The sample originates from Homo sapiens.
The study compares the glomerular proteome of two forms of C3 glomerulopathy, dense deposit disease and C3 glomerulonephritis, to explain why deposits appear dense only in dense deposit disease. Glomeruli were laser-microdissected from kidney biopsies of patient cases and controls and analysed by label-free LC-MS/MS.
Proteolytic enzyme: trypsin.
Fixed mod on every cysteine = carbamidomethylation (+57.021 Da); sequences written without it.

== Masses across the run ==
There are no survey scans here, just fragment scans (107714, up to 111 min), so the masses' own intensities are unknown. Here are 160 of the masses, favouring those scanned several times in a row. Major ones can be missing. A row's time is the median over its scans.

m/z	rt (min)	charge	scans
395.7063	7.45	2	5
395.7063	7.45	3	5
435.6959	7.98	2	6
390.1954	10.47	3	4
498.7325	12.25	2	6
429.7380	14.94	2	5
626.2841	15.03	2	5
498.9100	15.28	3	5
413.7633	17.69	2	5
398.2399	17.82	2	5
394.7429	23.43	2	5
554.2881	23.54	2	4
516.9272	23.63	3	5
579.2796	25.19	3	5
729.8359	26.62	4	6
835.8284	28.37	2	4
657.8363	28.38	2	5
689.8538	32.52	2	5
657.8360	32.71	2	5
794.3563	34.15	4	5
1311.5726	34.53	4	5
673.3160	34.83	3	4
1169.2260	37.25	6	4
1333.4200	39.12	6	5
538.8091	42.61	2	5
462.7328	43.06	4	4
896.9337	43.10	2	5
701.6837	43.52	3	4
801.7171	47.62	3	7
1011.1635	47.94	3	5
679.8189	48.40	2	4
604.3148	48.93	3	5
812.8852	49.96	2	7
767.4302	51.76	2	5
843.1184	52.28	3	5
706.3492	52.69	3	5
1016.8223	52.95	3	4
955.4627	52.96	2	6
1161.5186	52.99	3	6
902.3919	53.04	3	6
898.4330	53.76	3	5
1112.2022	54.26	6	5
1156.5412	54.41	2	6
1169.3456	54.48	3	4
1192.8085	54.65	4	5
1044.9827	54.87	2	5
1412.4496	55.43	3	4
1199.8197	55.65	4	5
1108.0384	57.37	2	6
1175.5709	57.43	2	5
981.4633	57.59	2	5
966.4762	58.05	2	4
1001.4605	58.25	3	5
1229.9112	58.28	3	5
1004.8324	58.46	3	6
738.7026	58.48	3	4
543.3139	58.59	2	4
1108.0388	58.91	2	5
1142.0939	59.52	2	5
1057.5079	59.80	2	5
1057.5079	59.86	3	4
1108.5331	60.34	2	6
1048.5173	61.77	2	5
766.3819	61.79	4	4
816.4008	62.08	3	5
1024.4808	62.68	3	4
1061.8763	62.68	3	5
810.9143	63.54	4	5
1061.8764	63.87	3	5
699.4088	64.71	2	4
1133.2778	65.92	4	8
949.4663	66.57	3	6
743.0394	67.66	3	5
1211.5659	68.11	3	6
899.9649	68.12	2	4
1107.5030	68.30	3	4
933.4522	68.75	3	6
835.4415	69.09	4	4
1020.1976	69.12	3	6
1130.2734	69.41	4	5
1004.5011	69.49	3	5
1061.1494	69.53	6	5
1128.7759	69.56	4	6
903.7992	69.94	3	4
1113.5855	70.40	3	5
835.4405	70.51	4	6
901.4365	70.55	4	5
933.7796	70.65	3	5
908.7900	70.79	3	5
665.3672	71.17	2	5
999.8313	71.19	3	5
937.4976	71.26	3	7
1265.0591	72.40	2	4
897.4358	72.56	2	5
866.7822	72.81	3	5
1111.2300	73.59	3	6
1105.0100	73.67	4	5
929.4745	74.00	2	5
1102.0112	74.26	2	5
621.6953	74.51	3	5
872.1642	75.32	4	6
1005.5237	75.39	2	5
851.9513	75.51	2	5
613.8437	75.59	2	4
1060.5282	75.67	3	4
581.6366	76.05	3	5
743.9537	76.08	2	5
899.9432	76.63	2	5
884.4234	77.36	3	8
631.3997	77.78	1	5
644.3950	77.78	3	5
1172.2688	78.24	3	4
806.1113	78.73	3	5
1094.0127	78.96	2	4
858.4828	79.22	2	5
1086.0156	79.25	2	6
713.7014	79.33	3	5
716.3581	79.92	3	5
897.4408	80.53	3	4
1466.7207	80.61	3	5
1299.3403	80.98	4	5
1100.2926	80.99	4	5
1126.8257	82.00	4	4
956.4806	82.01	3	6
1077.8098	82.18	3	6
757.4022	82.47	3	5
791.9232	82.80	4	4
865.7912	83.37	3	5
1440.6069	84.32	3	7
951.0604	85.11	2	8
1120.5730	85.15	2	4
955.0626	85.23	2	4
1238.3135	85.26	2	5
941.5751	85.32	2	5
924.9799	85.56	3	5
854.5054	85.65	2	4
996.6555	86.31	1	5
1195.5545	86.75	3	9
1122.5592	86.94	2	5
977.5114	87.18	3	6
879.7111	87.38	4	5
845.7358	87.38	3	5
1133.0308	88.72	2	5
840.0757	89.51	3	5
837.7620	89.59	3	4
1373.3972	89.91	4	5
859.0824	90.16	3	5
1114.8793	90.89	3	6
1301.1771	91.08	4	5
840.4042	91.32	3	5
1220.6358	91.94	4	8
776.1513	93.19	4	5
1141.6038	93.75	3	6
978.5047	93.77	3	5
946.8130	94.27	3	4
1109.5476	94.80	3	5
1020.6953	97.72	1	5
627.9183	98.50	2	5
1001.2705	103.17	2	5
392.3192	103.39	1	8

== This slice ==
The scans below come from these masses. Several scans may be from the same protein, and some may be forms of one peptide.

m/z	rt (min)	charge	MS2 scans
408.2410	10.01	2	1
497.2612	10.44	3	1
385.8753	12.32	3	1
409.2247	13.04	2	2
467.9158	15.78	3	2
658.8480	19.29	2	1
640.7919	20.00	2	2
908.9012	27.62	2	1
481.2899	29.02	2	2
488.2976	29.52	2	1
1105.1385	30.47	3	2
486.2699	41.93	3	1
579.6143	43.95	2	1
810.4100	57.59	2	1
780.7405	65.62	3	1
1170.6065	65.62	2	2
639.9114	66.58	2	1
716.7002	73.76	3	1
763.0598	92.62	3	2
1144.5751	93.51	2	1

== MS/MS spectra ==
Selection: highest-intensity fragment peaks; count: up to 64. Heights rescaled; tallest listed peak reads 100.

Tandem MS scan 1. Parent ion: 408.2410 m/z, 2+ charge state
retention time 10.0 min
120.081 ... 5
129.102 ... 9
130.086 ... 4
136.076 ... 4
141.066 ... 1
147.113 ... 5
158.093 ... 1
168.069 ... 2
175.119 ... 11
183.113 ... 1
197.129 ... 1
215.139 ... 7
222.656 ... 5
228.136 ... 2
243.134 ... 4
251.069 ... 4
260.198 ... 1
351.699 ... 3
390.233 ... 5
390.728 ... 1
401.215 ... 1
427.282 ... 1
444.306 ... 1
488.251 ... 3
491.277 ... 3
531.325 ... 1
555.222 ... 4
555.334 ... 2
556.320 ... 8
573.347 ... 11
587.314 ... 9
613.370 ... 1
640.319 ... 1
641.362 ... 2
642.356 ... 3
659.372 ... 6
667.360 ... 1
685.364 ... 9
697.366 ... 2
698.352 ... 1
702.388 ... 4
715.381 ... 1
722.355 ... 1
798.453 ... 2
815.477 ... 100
Peak annotations: 129.102 y1-H2O | 130.086 y1-NH3 | 147.113 y1 | 215.139 a2 | 243.134 b2 | 555.334 b5 | 556.320 y5-NH3 | 573.347 y5 | 815.477 p
Proposed sequence: ELRVGNK [tentative] / LERVGNK [tentative]
The peaks leave doubt about the order of one residue pair.
Source protein: Casein kinase I isoform epsilon (CSNK1E, P49674), if the peptide is right

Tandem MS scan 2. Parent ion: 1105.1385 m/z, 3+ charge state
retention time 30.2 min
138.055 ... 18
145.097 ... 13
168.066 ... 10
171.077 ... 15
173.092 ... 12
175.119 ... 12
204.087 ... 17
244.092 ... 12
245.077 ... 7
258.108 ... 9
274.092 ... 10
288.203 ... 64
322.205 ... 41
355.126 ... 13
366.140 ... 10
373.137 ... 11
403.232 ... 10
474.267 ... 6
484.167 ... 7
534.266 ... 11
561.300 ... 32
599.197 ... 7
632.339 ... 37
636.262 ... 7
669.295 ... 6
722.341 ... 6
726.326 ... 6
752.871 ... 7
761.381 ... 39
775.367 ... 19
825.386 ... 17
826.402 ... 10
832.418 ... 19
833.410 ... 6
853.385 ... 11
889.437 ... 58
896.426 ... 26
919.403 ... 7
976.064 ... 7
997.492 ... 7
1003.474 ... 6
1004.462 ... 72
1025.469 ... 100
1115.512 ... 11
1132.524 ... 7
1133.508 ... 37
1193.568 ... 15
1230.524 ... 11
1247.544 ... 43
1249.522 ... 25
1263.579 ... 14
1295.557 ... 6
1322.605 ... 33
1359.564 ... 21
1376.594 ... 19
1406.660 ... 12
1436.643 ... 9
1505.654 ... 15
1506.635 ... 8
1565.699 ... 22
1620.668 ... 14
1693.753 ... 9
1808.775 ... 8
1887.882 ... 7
Peak annotations: 145.097 a2 | 173.092 b2 | 175.119 y1 | 244.092 int(EN) | 245.077 int(DE) | 258.108 int(EQ) | 288.203 y2 | 355.126 int(ENE-H2O) | 373.137 int(ENE) | 403.232 y3 | 474.267 y4 | 534.266 int(PHVAE) | 561.300 y5 | 632.339 y6 | 726.326 b7 | 761.381 y7 | 825.386 b8 | 832.418 y8 | 889.437 y9 | 896.426 b9 | 1004.462 y10 | 1025.469 b10 | 1133.508 y11 | 1193.568 b12 | 1230.524 y12-H2O | 1322.605 b13 | 1359.564 y13-NH3 | 1376.594 y13 | 1436.643 b14 | 1565.699 b15 | 1620.668 y15 | 1693.753 b16 | 1808.775 b17
Proposed sequence: TAMSTPHVAEPAENEQDEQDEN(+0.98)GAEASADLR [fairly confident] / TAMSTPHVAEPAENEQDEQ(+0.98)DENGAEASADLR [doubtful]
Same sequence; the site is what is uncertain.
Source protein: Moesin (MSN, P26038)

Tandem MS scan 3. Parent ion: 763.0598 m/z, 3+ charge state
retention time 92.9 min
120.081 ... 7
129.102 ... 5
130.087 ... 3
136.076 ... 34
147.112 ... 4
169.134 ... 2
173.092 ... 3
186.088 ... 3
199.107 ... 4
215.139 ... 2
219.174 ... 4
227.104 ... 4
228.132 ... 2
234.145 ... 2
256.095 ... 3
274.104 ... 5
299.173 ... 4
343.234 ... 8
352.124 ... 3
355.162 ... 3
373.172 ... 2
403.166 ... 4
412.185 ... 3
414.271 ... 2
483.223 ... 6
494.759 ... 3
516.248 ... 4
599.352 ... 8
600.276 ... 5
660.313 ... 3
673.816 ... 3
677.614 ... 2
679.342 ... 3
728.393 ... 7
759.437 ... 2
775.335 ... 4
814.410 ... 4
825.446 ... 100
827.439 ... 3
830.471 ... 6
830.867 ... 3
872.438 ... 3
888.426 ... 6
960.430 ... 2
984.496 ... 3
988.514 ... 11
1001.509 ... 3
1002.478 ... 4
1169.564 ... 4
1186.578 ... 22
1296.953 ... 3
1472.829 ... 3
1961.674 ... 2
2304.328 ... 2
Peak annotations: 129.102 y1-H2O | 130.087 y1-NH3 | 136.076 Imm-Y | 147.112 y1 | 186.088 int(NA) | 199.107 int(PE-CO) | 227.104 int(PE) | 256.095 b3-H2O | 274.104 b3 | 299.173 int(INA) | 343.234 y3 | 355.162 b4-H2O | 373.172 b4 | 403.166 int(LCE) | 412.185 int(PEGQ) | 414.271 y4 | 483.223 int(PEGQA) | 494.759 y9(2+) | 516.248 int(LCEL) | 599.352 y6 | 728.393 y7 | 775.335 b7 | 825.446 y8 | 988.514 y9 | 1186.578 b11
Proposed sequence: DGTVLCELINALYPEGQAPVK [confident]
Source protein: Transgelin-2 (TAGLN2, P37802)

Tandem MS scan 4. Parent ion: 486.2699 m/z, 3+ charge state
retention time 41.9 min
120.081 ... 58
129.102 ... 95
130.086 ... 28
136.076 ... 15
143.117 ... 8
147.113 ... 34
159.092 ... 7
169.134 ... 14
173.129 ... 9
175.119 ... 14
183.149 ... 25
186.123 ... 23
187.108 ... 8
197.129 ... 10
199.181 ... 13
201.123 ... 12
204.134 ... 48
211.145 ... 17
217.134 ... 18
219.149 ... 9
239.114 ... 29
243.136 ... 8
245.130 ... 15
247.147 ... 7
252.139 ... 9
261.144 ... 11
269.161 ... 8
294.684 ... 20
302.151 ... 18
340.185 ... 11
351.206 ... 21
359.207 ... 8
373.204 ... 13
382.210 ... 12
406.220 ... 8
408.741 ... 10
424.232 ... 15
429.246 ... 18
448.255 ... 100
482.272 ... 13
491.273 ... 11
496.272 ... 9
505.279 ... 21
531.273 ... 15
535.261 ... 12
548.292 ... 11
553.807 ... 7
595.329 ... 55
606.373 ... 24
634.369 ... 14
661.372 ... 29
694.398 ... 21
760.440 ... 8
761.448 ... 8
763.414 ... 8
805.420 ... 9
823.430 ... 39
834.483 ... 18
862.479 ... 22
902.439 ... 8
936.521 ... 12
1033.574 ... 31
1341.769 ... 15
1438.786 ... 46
Peak annotations: 120.081 Imm-F | 129.102 y1-H2O | 130.086 y1-NH3 | 147.113 y1 | 183.149 int(PL-CO) | 186.123 y2-H2O | 187.108 y2-NH3 | 204.134 y2 | 211.145 int(PL) | 217.134 int(FP-CO) | 239.114 b2 | 243.136 int(LE) | 245.130 int(FP) | 252.139 b5-H2O(2+) | 261.144 b5(2+) | 302.151 int(PFG) | 340.185 int(PLE) | 351.206 y3 | 373.204 b7-H2O(2+) | 382.210 b7(2+) | 406.220 b4-H2O | 424.232 b4 | 448.255 y4 | 496.272 b9-H2O(2+) | 505.279 b9(2+) | 553.807 b10(2+) | 595.329 y5 | 606.373 a6 | 634.369 b6 | 694.398 y6 | 763.414 b7 | 805.420 y7-H2O | 823.430 y7 | 834.483 a8 | 862.479 b8 | 936.521 y8 | 1033.574 y9
Proposed sequence: HTGKPLEVFPFGK [confident]
Source protein: Complement receptor type 1 (CR1, P17927)

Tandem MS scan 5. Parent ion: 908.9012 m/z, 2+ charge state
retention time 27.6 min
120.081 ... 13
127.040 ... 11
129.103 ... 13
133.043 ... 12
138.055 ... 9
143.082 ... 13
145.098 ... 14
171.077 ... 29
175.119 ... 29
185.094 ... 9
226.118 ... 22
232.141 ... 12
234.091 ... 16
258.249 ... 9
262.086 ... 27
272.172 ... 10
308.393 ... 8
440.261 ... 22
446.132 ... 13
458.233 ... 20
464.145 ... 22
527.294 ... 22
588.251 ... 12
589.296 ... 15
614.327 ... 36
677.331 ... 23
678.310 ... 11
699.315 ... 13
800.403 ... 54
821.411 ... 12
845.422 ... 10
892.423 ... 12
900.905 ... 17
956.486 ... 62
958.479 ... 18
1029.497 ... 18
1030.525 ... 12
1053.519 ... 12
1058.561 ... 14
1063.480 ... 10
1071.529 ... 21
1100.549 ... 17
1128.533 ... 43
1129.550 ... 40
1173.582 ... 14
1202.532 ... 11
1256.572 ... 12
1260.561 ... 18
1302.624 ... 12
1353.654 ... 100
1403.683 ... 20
Peak annotations: 133.043 a1 | 175.119 y1 | 226.118 int(PQ) | 234.091 a2 | 262.086 b2 | 272.172 y2 | 440.261 y4 | 446.132 b4-H2O | 464.145 b4 | 527.294 y5 | 614.327 y6 | 677.331 y13(2+) | 800.403 y7 | 956.486 y9 | 1053.519 y10-H2O | 1071.529 y10 | 1128.533 y11 | 1353.654 y13
Proposed sequence: CTSDPQGN(+0.98)GVWSSPAPR [confident]
Source protein: Complement receptor type 1 (CR1, P17927)

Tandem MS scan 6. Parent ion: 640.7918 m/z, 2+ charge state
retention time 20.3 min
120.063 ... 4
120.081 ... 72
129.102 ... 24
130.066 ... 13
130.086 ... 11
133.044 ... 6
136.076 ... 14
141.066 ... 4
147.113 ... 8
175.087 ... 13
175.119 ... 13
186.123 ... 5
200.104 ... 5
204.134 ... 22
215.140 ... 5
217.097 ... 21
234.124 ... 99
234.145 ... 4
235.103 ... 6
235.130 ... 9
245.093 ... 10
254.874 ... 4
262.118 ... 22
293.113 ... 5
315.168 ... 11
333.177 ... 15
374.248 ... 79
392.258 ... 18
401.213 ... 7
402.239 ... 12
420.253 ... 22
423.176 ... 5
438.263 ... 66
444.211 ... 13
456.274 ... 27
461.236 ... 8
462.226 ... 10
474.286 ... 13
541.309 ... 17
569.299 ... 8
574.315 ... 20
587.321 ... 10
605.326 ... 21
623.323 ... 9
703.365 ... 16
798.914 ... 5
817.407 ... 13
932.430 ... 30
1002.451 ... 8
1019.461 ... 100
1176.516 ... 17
Peak annotations: 120.081 Imm-F | 129.102 y1-H2O | 130.086 y1-NH3 | 147.113 y1 | 186.123 y2-H2O | 204.134 y2 | 234.124 a2 | 245.093 b2-NH3 | 262.118 b2 | 315.168 y3-H2O | 333.177 y3 | 444.211 y4-NH3 | 461.236 y4 | 574.315 y5 | 703.365 y6 | 817.407 y7 | 932.430 y8 | 1019.461 y9
Proposed sequence: NFSDNQ(+0.98)LQEGK [fairly confident] / NFSDN(+0.98)QLQEGK [doubtful]
Same sequence; the site is what is uncertain.
Source protein: Transgelin-2 (TAGLN2, P37802)

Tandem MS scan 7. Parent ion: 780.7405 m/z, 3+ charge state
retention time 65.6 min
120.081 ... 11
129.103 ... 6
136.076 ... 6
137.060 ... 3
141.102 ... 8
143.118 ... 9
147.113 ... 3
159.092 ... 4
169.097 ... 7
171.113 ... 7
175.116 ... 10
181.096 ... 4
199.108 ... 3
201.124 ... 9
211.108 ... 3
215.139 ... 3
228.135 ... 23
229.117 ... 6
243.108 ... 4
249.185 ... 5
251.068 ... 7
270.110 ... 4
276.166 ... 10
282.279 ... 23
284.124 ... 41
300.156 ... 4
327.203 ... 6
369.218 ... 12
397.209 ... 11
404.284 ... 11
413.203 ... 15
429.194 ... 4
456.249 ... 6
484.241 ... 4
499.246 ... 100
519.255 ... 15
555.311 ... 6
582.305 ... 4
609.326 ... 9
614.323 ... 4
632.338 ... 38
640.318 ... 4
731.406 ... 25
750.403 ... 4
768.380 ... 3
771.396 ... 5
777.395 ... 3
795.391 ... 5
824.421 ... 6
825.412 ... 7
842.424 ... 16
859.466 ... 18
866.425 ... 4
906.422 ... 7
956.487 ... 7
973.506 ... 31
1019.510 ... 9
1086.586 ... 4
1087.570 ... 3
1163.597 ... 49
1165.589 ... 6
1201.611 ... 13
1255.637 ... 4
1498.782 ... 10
Peak annotations: 175.116 y1 | 211.108 b2-NH3 | 228.135 b2 | 276.166 y2 | 327.203 b3 | 413.203 int(PTVD) | 456.249 b4 | 519.255 y4 | 555.311 b5 | 614.323 y5-H2O | 632.338 y5 | 731.406 y6 | 771.396 b7 | 824.421 b8-H2O | 825.412 b8-NH3 | 842.424 b8 | 859.466 y7 | 956.487 y8-NH3 | 973.506 y8 | 1086.586 y9 | 1201.611 y10 | 1498.782 y13
Proposed sequence: LNVEVDTAPTVDLNQVLNETR [confident]
Source protein: Keratin, type I cuticular Ha4 (KRT34, O76011) (or a close relative), a common contaminant

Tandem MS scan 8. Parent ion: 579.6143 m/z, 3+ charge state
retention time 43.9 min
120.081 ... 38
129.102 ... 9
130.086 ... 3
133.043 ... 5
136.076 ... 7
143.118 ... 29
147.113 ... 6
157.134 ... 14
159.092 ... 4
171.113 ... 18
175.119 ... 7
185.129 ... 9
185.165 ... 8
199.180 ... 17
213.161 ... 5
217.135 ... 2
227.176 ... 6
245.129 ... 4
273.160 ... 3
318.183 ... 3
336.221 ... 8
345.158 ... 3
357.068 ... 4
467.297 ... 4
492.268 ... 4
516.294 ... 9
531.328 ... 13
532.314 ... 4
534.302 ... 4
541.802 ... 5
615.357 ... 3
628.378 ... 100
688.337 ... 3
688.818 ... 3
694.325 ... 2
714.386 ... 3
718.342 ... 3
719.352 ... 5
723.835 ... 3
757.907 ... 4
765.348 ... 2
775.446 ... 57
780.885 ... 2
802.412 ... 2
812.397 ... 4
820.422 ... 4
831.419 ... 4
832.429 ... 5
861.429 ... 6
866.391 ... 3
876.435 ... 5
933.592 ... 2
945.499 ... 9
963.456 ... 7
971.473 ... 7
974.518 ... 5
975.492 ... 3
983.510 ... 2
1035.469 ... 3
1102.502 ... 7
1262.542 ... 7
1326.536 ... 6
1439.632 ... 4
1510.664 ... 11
Peak annotations: 133.043 Imm-C(cam) | 136.076 Imm-Y | 175.119 y1 | 199.180 a2 | 227.176 b2 | 534.302 y4-CH4SO | 971.473 y8-CH4SO | 1035.469 y8 | 1262.542 y10-CH4SO | 1326.536 y10 | 1439.632 y11 | 1510.664 y12
Proposed sequence: ILALCMGNHELYM(+15.99)R [tentative] / ILALCM(+15.99)GNHELYMR [doubtful]
Same sequence; the site is what is uncertain.
Source protein: Moesin (MSN, P26038) (or a close relative)

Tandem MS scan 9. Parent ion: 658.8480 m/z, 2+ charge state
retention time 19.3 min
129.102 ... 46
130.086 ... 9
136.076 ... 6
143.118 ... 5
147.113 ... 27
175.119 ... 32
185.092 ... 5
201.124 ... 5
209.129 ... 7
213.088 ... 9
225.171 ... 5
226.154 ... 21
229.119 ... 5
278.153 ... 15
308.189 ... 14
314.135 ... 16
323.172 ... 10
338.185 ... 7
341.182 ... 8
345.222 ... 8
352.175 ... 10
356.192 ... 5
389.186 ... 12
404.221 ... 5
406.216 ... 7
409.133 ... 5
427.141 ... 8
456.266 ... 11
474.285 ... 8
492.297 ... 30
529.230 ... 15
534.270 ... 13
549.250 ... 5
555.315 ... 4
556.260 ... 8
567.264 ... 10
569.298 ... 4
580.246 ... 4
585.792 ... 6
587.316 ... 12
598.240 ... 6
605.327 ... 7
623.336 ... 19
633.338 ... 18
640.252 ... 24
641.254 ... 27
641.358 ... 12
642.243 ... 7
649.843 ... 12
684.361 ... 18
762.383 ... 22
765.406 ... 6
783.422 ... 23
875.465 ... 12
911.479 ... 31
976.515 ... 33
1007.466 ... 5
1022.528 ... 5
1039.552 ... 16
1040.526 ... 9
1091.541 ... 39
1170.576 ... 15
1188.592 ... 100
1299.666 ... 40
Peak annotations: 129.102 y1-H2O | 130.086 y1-NH3 | 147.113 y1 | 185.092 int(PD-CO) | 201.124 int(EV-CO) | 209.129 b2-NH3 | 213.088 int(PD) | 226.154 b2 | 229.119 int(EV) | 278.153 y2 | 314.135 int(PDT) | 323.172 b3-H2O | 341.182 b3 | 356.192 int(VQQ) | 389.186 y3-NH3 | 406.216 y3 | 534.270 y4 | 555.315 b5 | 556.260 int(PDTIE) | 585.792 b10(2+) | 633.338 y5 | 649.843 p-H2O(2+) | 684.361 b6 | 762.383 y6 | 783.422 b7 | 875.465 y7 | 911.479 b8 | 976.515 y8 | 1091.541 y9 | 1170.576 b10 | 1188.592 y10
Proposed sequence: KPDTIEVQQMK [confident]
Source protein: Moesin (MSN, P26038) (or a close relative)

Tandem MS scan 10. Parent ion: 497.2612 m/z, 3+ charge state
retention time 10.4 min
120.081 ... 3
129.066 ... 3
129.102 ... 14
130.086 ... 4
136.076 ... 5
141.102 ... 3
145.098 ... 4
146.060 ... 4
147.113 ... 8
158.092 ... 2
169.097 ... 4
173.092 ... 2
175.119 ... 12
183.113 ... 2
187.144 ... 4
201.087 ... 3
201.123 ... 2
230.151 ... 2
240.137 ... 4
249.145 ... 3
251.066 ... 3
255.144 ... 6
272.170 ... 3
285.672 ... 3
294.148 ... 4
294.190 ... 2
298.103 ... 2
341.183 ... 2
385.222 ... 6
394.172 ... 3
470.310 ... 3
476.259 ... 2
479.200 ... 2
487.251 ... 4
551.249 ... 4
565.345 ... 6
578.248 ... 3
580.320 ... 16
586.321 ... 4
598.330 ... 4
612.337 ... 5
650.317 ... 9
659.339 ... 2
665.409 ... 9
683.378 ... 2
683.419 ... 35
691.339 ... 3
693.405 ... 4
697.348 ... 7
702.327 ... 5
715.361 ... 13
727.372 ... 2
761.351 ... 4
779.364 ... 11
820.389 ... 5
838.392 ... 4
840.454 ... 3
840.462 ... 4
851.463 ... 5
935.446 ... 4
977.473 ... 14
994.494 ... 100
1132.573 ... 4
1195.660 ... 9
Peak annotations: 129.102 y1-H2O | 130.086 y1-NH3 | 147.113 y1 | 230.151 y2-CH4SO | 240.137 b4-H2O(2+) | 249.145 b4(2+) | 294.148 y2 | 487.251 y4-CH4SO | 551.249 y4 | 580.320 b5-H2O | 586.321 y5-CH4SO | 598.330 b5 | 650.317 y5 | 693.405 b6-H2O | 715.361 y6-CH4SO | 761.351 y6-H2O | 779.364 y6 | 840.454 b7
Proposed sequence: RKPDTIEVQ(+0.98)QM(+15.99)K [tentative] / RKPDTIEVQQ(+0.98)M(+15.99)K [tentative]
Same sequence; the site is what is uncertain.
Source protein: Moesin (MSN, P26038) (or a close relative)

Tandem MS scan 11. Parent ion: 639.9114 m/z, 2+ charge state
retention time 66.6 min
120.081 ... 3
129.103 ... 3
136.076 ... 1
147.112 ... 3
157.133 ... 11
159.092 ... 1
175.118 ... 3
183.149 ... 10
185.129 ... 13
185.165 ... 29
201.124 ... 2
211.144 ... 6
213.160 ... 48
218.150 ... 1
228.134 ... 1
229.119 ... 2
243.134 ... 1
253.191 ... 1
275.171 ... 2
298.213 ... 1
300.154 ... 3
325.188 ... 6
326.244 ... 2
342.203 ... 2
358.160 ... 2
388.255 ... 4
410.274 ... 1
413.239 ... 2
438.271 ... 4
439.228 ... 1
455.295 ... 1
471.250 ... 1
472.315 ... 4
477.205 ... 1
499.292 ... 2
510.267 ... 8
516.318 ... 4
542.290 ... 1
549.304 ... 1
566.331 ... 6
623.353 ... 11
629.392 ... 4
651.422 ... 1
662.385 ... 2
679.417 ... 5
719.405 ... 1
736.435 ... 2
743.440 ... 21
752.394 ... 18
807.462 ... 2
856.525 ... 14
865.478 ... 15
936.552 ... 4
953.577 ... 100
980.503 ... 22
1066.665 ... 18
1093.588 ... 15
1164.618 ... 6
Peak annotations: 129.103 y1-H2O | 147.112 y1 | 183.149 int(LP-CO) | 185.165 a2 | 201.124 y2-NH3 | 211.144 int(LP) | 213.160 b2 | 218.150 y2 | 228.134 int(LN) | 275.171 y3 | 325.188 int(PLN) | 326.244 b3 | 388.255 y4 | 438.271 int(LPLN) | 499.292 y5-NH3 | 516.318 y5 | 566.331 int(PLNLQ) | 629.392 y6 | 679.417 int(PLNLQL) | 743.440 y7 | 856.525 y8 | 936.552 y9-NH3 | 953.577 y9 | 1066.665 y10
Proposed sequence: VLLPLNLQLGAK [confident]
Source protein: Complement receptor type 1 (CR1, P17927)
Looks chimeric with: LALDIEIATYR [z=2] - 175.118 y1 | 185.129 b2 | 298.213 b3 | 413.239 b4 | 439.228 y3 | 510.267 y4 | 623.353 y5 | 752.394 y6 | 865.478 y7 | 980.503 y8 | 1093.588 y9 | 1164.618 y10

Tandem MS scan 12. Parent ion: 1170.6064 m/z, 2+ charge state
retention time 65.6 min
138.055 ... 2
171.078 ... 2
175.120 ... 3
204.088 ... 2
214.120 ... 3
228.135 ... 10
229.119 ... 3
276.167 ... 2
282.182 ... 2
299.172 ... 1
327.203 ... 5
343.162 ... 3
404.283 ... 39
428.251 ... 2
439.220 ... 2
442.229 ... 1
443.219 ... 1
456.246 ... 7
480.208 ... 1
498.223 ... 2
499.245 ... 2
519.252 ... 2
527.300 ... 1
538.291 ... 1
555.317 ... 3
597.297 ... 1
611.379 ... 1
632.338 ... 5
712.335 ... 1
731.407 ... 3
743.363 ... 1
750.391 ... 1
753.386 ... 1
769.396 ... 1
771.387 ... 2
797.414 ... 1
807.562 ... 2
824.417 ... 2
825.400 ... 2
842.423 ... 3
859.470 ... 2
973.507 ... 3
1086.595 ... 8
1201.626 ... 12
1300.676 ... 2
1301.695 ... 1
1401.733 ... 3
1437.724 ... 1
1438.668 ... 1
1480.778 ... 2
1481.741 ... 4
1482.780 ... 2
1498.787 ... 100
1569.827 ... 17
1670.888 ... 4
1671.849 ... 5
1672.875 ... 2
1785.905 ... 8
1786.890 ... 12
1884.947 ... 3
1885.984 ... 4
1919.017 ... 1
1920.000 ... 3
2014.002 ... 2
Same neutral mass as scan 7, at another charge and at about the same time. The peaks in common include scan 7's y4, y5, y6, y7, y8, y9, y10 and y13.
Peak annotations: 175.120 y1 | 214.120 int(NV) | 228.135 b2 | 229.119 int(VE) | 276.167 y2 | 327.203 b3 | 343.162 int(NVE) | 428.251 a4 | 439.220 b4-NH3 | 442.229 int(NVEV) | 456.246 b4 | 519.252 y4 | 538.291 b5-NH3 | 555.317 b5 | 632.338 y5 | 731.407 y6 | 753.386 b7-H2O | 771.387 b7 | 824.417 b8-H2O | 825.400 b8-NH3 | 842.423 b8 | 859.470 y7 | 973.507 y8 | 1086.595 y9 | 1201.626 y10 | 1300.676 y11 | 1401.733 y12 | 1480.778 y13-H2O | 1481.741 b14 | 1498.787 y13 | 1569.827 y14 | 1670.888 y15 | 1785.905 y16 | 1884.947 y17 | 2014.002 y18
Proposed sequence: LNVEVDTAPTVDLNQVLNETR [confident]
Source protein: Keratin, type I cuticular Ha4 (KRT34, O76011) (or a close relative), a common contaminant

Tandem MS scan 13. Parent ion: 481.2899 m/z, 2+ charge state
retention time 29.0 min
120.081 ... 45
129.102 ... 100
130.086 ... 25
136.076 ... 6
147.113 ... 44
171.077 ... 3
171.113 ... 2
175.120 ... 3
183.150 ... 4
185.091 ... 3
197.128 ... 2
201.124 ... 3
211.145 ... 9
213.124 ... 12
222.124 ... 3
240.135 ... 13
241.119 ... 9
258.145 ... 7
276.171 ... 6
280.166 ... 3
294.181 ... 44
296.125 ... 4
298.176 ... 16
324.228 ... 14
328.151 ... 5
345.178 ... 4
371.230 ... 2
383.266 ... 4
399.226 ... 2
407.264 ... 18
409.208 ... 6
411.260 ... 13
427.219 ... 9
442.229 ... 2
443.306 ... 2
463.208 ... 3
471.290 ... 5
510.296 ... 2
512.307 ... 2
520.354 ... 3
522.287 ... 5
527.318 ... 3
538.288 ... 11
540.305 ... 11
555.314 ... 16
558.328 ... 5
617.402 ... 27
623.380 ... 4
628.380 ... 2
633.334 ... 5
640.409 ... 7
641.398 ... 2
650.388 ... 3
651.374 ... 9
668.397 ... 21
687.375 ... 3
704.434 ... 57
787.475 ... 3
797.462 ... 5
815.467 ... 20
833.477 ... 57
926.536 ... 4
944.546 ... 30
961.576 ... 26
Peak annotations: 120.081 Imm-F | 129.102 y1-H2O | 130.086 y1-NH3 | 147.113 y1 | 183.150 int(PL-CO) | 185.091 int(SP) | 211.145 int(PL) | 240.135 b2-H2O | 241.119 b2-NH3 | 258.145 b2 | 276.171 y2-H2O | 280.166 int(SPL-H2O) | 294.181 y2 | 298.176 int(SPL) | 324.228 int(PLL) | 328.151 b3-NH3 | 345.178 b3 | 407.264 y3 | 411.260 int(SPLL) | 427.219 int(ESPL) | 442.229 b4 | 520.354 y4 | 527.318 a5 | 538.288 b5-NH3 | 555.314 b5 | 617.402 y5 | 650.388 b6-H2O | 651.374 b6-NH3 | 668.397 b6 | 704.434 y6 | 787.475 a7 | 797.462 b7-H2O | 815.467 b7 | 833.477 y7 | 961.576 p
Proposed sequence: KESPLLFK [confident]
Source protein: Moesin (MSN, P26038)

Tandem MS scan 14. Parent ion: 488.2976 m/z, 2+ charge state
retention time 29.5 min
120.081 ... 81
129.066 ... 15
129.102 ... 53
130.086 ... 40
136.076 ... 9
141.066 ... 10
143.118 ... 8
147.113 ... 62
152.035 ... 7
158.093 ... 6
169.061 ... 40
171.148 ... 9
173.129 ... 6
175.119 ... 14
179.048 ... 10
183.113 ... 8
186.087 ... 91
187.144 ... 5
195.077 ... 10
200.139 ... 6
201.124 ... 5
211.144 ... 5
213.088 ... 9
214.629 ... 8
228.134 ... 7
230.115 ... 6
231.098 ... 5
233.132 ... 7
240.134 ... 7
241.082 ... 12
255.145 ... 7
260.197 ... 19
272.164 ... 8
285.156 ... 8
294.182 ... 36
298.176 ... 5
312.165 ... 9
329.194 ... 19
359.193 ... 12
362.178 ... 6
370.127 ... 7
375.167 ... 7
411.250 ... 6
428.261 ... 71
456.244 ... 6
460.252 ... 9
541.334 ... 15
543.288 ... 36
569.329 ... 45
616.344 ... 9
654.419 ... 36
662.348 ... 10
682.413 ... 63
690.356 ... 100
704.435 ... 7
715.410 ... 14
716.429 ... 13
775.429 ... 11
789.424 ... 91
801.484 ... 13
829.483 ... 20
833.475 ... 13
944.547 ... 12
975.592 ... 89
Relative to scan 13, the neutral mass is about 14.02 Da heavier. Recurring here: scan 13's y1, y2, y6 and y7. Shifted by that mass: that scan's b3 to 359.193, b4 to 456.244, b5 to 569.329, b6 to 682.413, b7 to 829.483.
Peak annotations: 120.081 Imm-F | 129.102 y1-H2O | 130.086 y1-NH3 | 147.113 y1 | 294.182 y2 | 298.176 int(SPL) | 359.193 b3 | 456.244 b4 | 541.334 a5 | 569.329 b5 | 654.419 a6 | 682.413 b6 | 704.435 y6 | 801.484 a7 | 829.483 b7 | 833.475 y7 | 975.592 p
Proposed sequence: K(+14.02)ESPLLFK [fairly confident]
Source protein: Moesin (MSN, P26038)

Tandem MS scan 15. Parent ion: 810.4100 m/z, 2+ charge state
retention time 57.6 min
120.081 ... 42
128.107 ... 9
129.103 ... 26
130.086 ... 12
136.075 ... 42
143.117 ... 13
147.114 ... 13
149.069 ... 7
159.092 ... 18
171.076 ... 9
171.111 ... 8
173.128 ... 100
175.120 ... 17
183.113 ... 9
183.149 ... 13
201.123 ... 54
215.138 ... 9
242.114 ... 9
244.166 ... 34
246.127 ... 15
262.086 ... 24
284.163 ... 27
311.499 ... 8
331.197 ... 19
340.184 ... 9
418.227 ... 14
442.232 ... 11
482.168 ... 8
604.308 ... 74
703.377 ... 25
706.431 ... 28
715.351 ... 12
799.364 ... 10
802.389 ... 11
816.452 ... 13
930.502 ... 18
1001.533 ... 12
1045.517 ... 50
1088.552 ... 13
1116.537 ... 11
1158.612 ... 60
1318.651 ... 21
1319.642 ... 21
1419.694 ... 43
Peak annotations: 129.103 y1-H2O | 130.086 y1-NH3 | 147.114 y1 | 159.092 Imm-W | 173.128 a2 | 183.113 b2-H2O | 201.123 b2 | 215.138 int(IT) | 244.166 y2 | 262.086 int(TC) | 284.163 b3-H2O | 331.197 y3 | 418.227 y4 | 442.232 int(DNLV) | 604.308 y5 | 703.377 y6 | 816.452 y7 | 930.502 y8 | 1045.517 y9 | 1158.612 y10 | 1318.651 y11 | 1419.694 y12
Proposed sequence: SITCLDNLVWSSPK [confident]
Source protein: Complement receptor type 1 (CR1, P17927)

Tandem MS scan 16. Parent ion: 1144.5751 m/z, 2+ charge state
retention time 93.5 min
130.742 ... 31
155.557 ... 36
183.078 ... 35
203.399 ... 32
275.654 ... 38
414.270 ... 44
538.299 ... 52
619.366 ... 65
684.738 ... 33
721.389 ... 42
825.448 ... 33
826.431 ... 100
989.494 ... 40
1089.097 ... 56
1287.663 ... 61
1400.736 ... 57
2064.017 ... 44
Compared with scan 3, this peptide measures about 0.98 Da heavier. The peaks in common include that scan's y4. Moved by the same mass: that scan's y8 to 826.431, y9 to 989.494.
Peak annotations: 414.270 y4 | 826.431 y8 | 989.494 y9 | 1287.663 y12 | 1400.736 y13
Proposed sequence: DGTVLCELINALYPEGQ(+0.98)APVK [fairly confident]
Source protein: Transgelin-2 (TAGLN2, P37802)

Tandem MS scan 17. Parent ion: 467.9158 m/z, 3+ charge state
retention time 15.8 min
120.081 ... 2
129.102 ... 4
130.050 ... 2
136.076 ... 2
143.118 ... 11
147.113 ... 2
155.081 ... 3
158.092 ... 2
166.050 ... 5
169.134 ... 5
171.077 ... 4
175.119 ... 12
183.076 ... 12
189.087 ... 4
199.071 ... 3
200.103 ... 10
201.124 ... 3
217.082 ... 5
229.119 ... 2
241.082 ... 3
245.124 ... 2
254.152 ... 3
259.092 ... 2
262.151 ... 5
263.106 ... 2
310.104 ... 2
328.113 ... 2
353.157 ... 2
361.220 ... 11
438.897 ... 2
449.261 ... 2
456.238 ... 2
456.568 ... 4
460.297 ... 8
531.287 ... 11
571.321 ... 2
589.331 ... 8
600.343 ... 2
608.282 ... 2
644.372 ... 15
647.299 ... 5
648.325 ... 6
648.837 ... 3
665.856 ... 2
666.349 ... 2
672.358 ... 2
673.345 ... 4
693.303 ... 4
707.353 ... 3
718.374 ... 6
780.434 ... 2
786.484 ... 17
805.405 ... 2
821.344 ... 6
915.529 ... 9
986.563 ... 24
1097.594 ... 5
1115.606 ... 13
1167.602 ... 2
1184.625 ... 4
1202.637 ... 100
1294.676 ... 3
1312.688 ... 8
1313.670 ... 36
Peak annotations: 143.118 Imm-K(ac) | 158.092 y1-NH3 | 175.119 y1 | 183.076 b2-NH3 | 189.087 int(SE-CO) | 199.071 int(SE-H2O) | 200.103 b2 | 217.082 int(SE) | 449.261 y7-H2O(2+) | 665.856 y11(2+) | 786.484 y6 | 915.529 y7 | 986.563 y8 | 1097.594 y9-H2O | 1115.606 y9 | 1184.625 y10-H2O | 1202.637 y10 | 1312.688 y11-H2O | 1313.670 y11-NH3
Proposed sequence: AQSEAEKLAK(+42.01)ER [tentative] / AQSEAEK(+42.01)LAKER [doubtful]
Same sequence; the site is what is uncertain.
Source protein: Moesin (MSN, P26038)

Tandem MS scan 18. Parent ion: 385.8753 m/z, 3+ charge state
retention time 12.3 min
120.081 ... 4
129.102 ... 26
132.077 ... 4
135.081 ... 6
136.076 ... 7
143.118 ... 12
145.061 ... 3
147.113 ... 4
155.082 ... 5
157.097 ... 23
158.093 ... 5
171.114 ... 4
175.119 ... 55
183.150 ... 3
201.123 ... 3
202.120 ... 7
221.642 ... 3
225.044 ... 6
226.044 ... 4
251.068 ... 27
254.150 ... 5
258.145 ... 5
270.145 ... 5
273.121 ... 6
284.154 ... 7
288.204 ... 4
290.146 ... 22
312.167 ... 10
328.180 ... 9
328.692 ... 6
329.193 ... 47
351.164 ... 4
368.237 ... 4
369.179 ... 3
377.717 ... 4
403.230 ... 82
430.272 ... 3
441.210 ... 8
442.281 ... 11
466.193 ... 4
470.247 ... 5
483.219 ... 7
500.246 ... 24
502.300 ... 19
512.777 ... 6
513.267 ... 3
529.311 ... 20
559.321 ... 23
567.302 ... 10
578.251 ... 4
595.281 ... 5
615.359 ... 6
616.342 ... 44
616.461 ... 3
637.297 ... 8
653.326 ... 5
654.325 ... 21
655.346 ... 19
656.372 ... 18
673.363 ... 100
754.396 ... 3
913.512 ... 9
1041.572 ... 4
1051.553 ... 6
Peak annotations: 158.093 y1-NH3 | 175.119 y1 | 202.120 y3(2+) | 254.150 int(PGV) | 273.121 y2-NH3 | 290.146 y2 | 328.692 y6(2+) | 369.179 int(DPGV) | 403.230 y3 | 483.219 b4-NH3 | 500.246 b4 | 502.300 y4 | 512.777 y9-NH3(2+) | 559.321 y5 | 637.297 b6-NH3 | 654.325 b6 | 656.372 y6 | 913.512 y8 | 1041.572 y9
Proposed sequence: NQK(+14.02)DPGVLDR [leaning] / NQKD(+14.02)PGVLDR [doubtful]
Same sequence; the site is what is uncertain.
Source protein: Protein S100-A11 (S100A11, P31949)

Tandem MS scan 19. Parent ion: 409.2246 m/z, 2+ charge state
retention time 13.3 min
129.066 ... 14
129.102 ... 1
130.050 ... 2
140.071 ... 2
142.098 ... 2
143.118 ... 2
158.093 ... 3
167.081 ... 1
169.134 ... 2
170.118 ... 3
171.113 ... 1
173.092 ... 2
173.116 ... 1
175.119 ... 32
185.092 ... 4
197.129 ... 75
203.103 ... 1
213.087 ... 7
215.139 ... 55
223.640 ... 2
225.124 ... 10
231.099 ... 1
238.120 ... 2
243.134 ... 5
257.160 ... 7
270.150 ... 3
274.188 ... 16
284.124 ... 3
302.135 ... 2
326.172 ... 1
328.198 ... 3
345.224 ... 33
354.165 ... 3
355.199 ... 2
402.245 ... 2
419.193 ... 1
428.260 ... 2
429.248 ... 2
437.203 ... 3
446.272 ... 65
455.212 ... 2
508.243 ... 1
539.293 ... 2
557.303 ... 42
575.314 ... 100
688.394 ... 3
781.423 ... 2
Peak annotations: 143.118 int(AV-CO) | 158.093 y1-NH3 | 171.113 int(AV) | 173.092 int(TA) | 175.119 y1 | 203.103 int(ET-CO) | 213.087 int(ET-H2O) | 215.139 a2 | 223.640 y4(2+) | 225.124 b2-H2O | 231.099 int(ET) | 243.134 b2 | 257.160 y2-NH3 | 274.188 y2 | 284.124 int(ETA-H2O) | 302.135 int(ETA) | 328.198 y3-NH3 | 345.224 y3 | 354.165 b3-H2O | 428.260 y4-H2O | 429.248 y4-NH3 | 446.272 y4 | 455.212 b4-H2O | 557.303 y5-H2O | 575.314 y5 | 688.394 y6
Proposed sequence: ELETAVR [leaning] / ELEATVR [doubtful]
The peaks leave doubt about the order of one residue pair.

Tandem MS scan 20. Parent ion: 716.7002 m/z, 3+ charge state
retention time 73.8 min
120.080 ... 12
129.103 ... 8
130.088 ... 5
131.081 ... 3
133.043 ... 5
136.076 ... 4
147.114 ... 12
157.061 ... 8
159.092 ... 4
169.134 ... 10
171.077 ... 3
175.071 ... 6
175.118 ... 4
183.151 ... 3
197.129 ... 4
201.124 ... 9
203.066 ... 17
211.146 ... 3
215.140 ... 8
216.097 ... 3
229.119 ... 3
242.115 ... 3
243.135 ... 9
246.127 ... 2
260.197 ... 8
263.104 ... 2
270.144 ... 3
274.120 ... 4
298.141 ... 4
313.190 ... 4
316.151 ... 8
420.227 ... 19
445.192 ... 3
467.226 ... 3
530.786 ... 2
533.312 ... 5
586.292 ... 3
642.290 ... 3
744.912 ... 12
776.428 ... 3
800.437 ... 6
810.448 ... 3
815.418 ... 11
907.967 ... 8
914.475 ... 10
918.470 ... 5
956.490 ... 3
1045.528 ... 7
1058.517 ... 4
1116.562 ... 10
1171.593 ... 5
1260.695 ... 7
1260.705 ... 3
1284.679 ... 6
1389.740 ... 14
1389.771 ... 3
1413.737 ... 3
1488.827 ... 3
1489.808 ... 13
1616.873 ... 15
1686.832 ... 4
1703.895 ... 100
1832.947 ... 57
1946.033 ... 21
Peak annotations: 129.103 y1-H2O | 130.088 y1-NH3 | 133.043 Imm-C(cam) | 147.114 y1 | 175.071 a2 | 201.124 int(SL) | 203.066 b2 | 215.140 int(LE-CO) | 216.097 int(SQ) | 229.119 int(DL) | 243.135 int(LE) | 246.127 int(IC-CO) | 260.197 y2 | 274.120 int(IC) | 298.141 b3-H2O | 316.151 b3 | 420.227 y3 | 445.192 b4 | 533.312 y4 | 744.912 y12(2+) | 907.967 y15-H2O(2+) | 1260.695 y10 | 1389.740 y11 | 1488.827 y12 | 1616.873 y13 | 1703.895 y14 | 1832.947 y15 | 1946.033 y16
Proposed sequence: SDLESQVESLREELICLK [confident]
Source protein: Keratin, type I cuticular Ha4 (KRT34, O76011) (or a close relative), a common contaminant

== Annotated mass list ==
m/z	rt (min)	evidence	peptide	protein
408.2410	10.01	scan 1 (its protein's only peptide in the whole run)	ELRVGNK (only a guess)	CSNK1E, if the peptide is right (rests on one peptide)
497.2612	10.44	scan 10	RKPDTIEVQ(+0.98)QM(+15.99)K (site uncertain)	MSN (or a close relative)
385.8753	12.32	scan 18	NQK(+14.02)DPGVLDR (site uncertain)	S100A11
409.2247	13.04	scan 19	ELETAVR (uncertain)	-
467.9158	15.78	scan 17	AQSEAEKLAK(+42.01)ER (site uncertain)	MSN
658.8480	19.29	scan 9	KPDTIEVQQMK	MSN (or a close relative)
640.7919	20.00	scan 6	NFSDNQ(+0.98)LQEGK (site uncertain)	TAGLN2
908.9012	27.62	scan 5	CTSDPQGN(+0.98)GVWSSPAPR	CR1
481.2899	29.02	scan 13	KESPLLFK	MSN
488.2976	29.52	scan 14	K(+14.02)ESPLLFK	MSN
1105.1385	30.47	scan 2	TAMSTPHVAEPAENEQDEQDEN(+0.98)GAEASADLR (site uncertain)	MSN
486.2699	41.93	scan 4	HTGKPLEVFPFGK	CR1
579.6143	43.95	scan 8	ILALCMGNHELYM(+15.99)R (site uncertain)	MSN (or a close relative)
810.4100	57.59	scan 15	SITCLDNLVWSSPK	CR1
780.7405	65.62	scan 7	LNVEVDTAPTVDLNQVLNETR	KRT34 (or a close relative), a contaminant
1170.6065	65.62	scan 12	LNVEVDTAPTVDLNQVLNETR	KRT34 (or a close relative), a contaminant
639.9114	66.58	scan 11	VLLPLNLQLGAK	CR1
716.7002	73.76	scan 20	SDLESQVESLREELICLK	KRT34 (or a close relative), a contaminant
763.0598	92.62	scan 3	DGTVLCELINALYPEGQAPVK	TAGLN2
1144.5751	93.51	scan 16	DGTVLCELINALYPEGQ(+0.98)APVK	TAGLN2

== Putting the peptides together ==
- Scans 2, 8, 9, 10, 13, 14 and 17: 6 peptides of Moesin (MSN, P26038). These scans cover residues 72-79, 280-293, 295-306, 382-393 and 465-495 of its 577 residues. 3 of the peptides could also come from a close relative.
- Scans 3, 6 and 16: 2 peptides of Transgelin-2 (TAGLN2, P37802). These scans cover residues 58-78 and 161-171 of its 199 residues.
- Scans 4, 5, 11 and 15: 4 peptides of Complement receptor type 1 (CR1, P17927). These scans cover residues 432-444, 470-486, 533-546 and 1723-1734 of its 2039 residues.
- Scans 7, 12 and 20: 2 peptides of Keratin, type I cuticular Ha4 (KRT34, O76011), a common contaminant. These scans cover residues 174-191 and 209-229 of its 394 residues.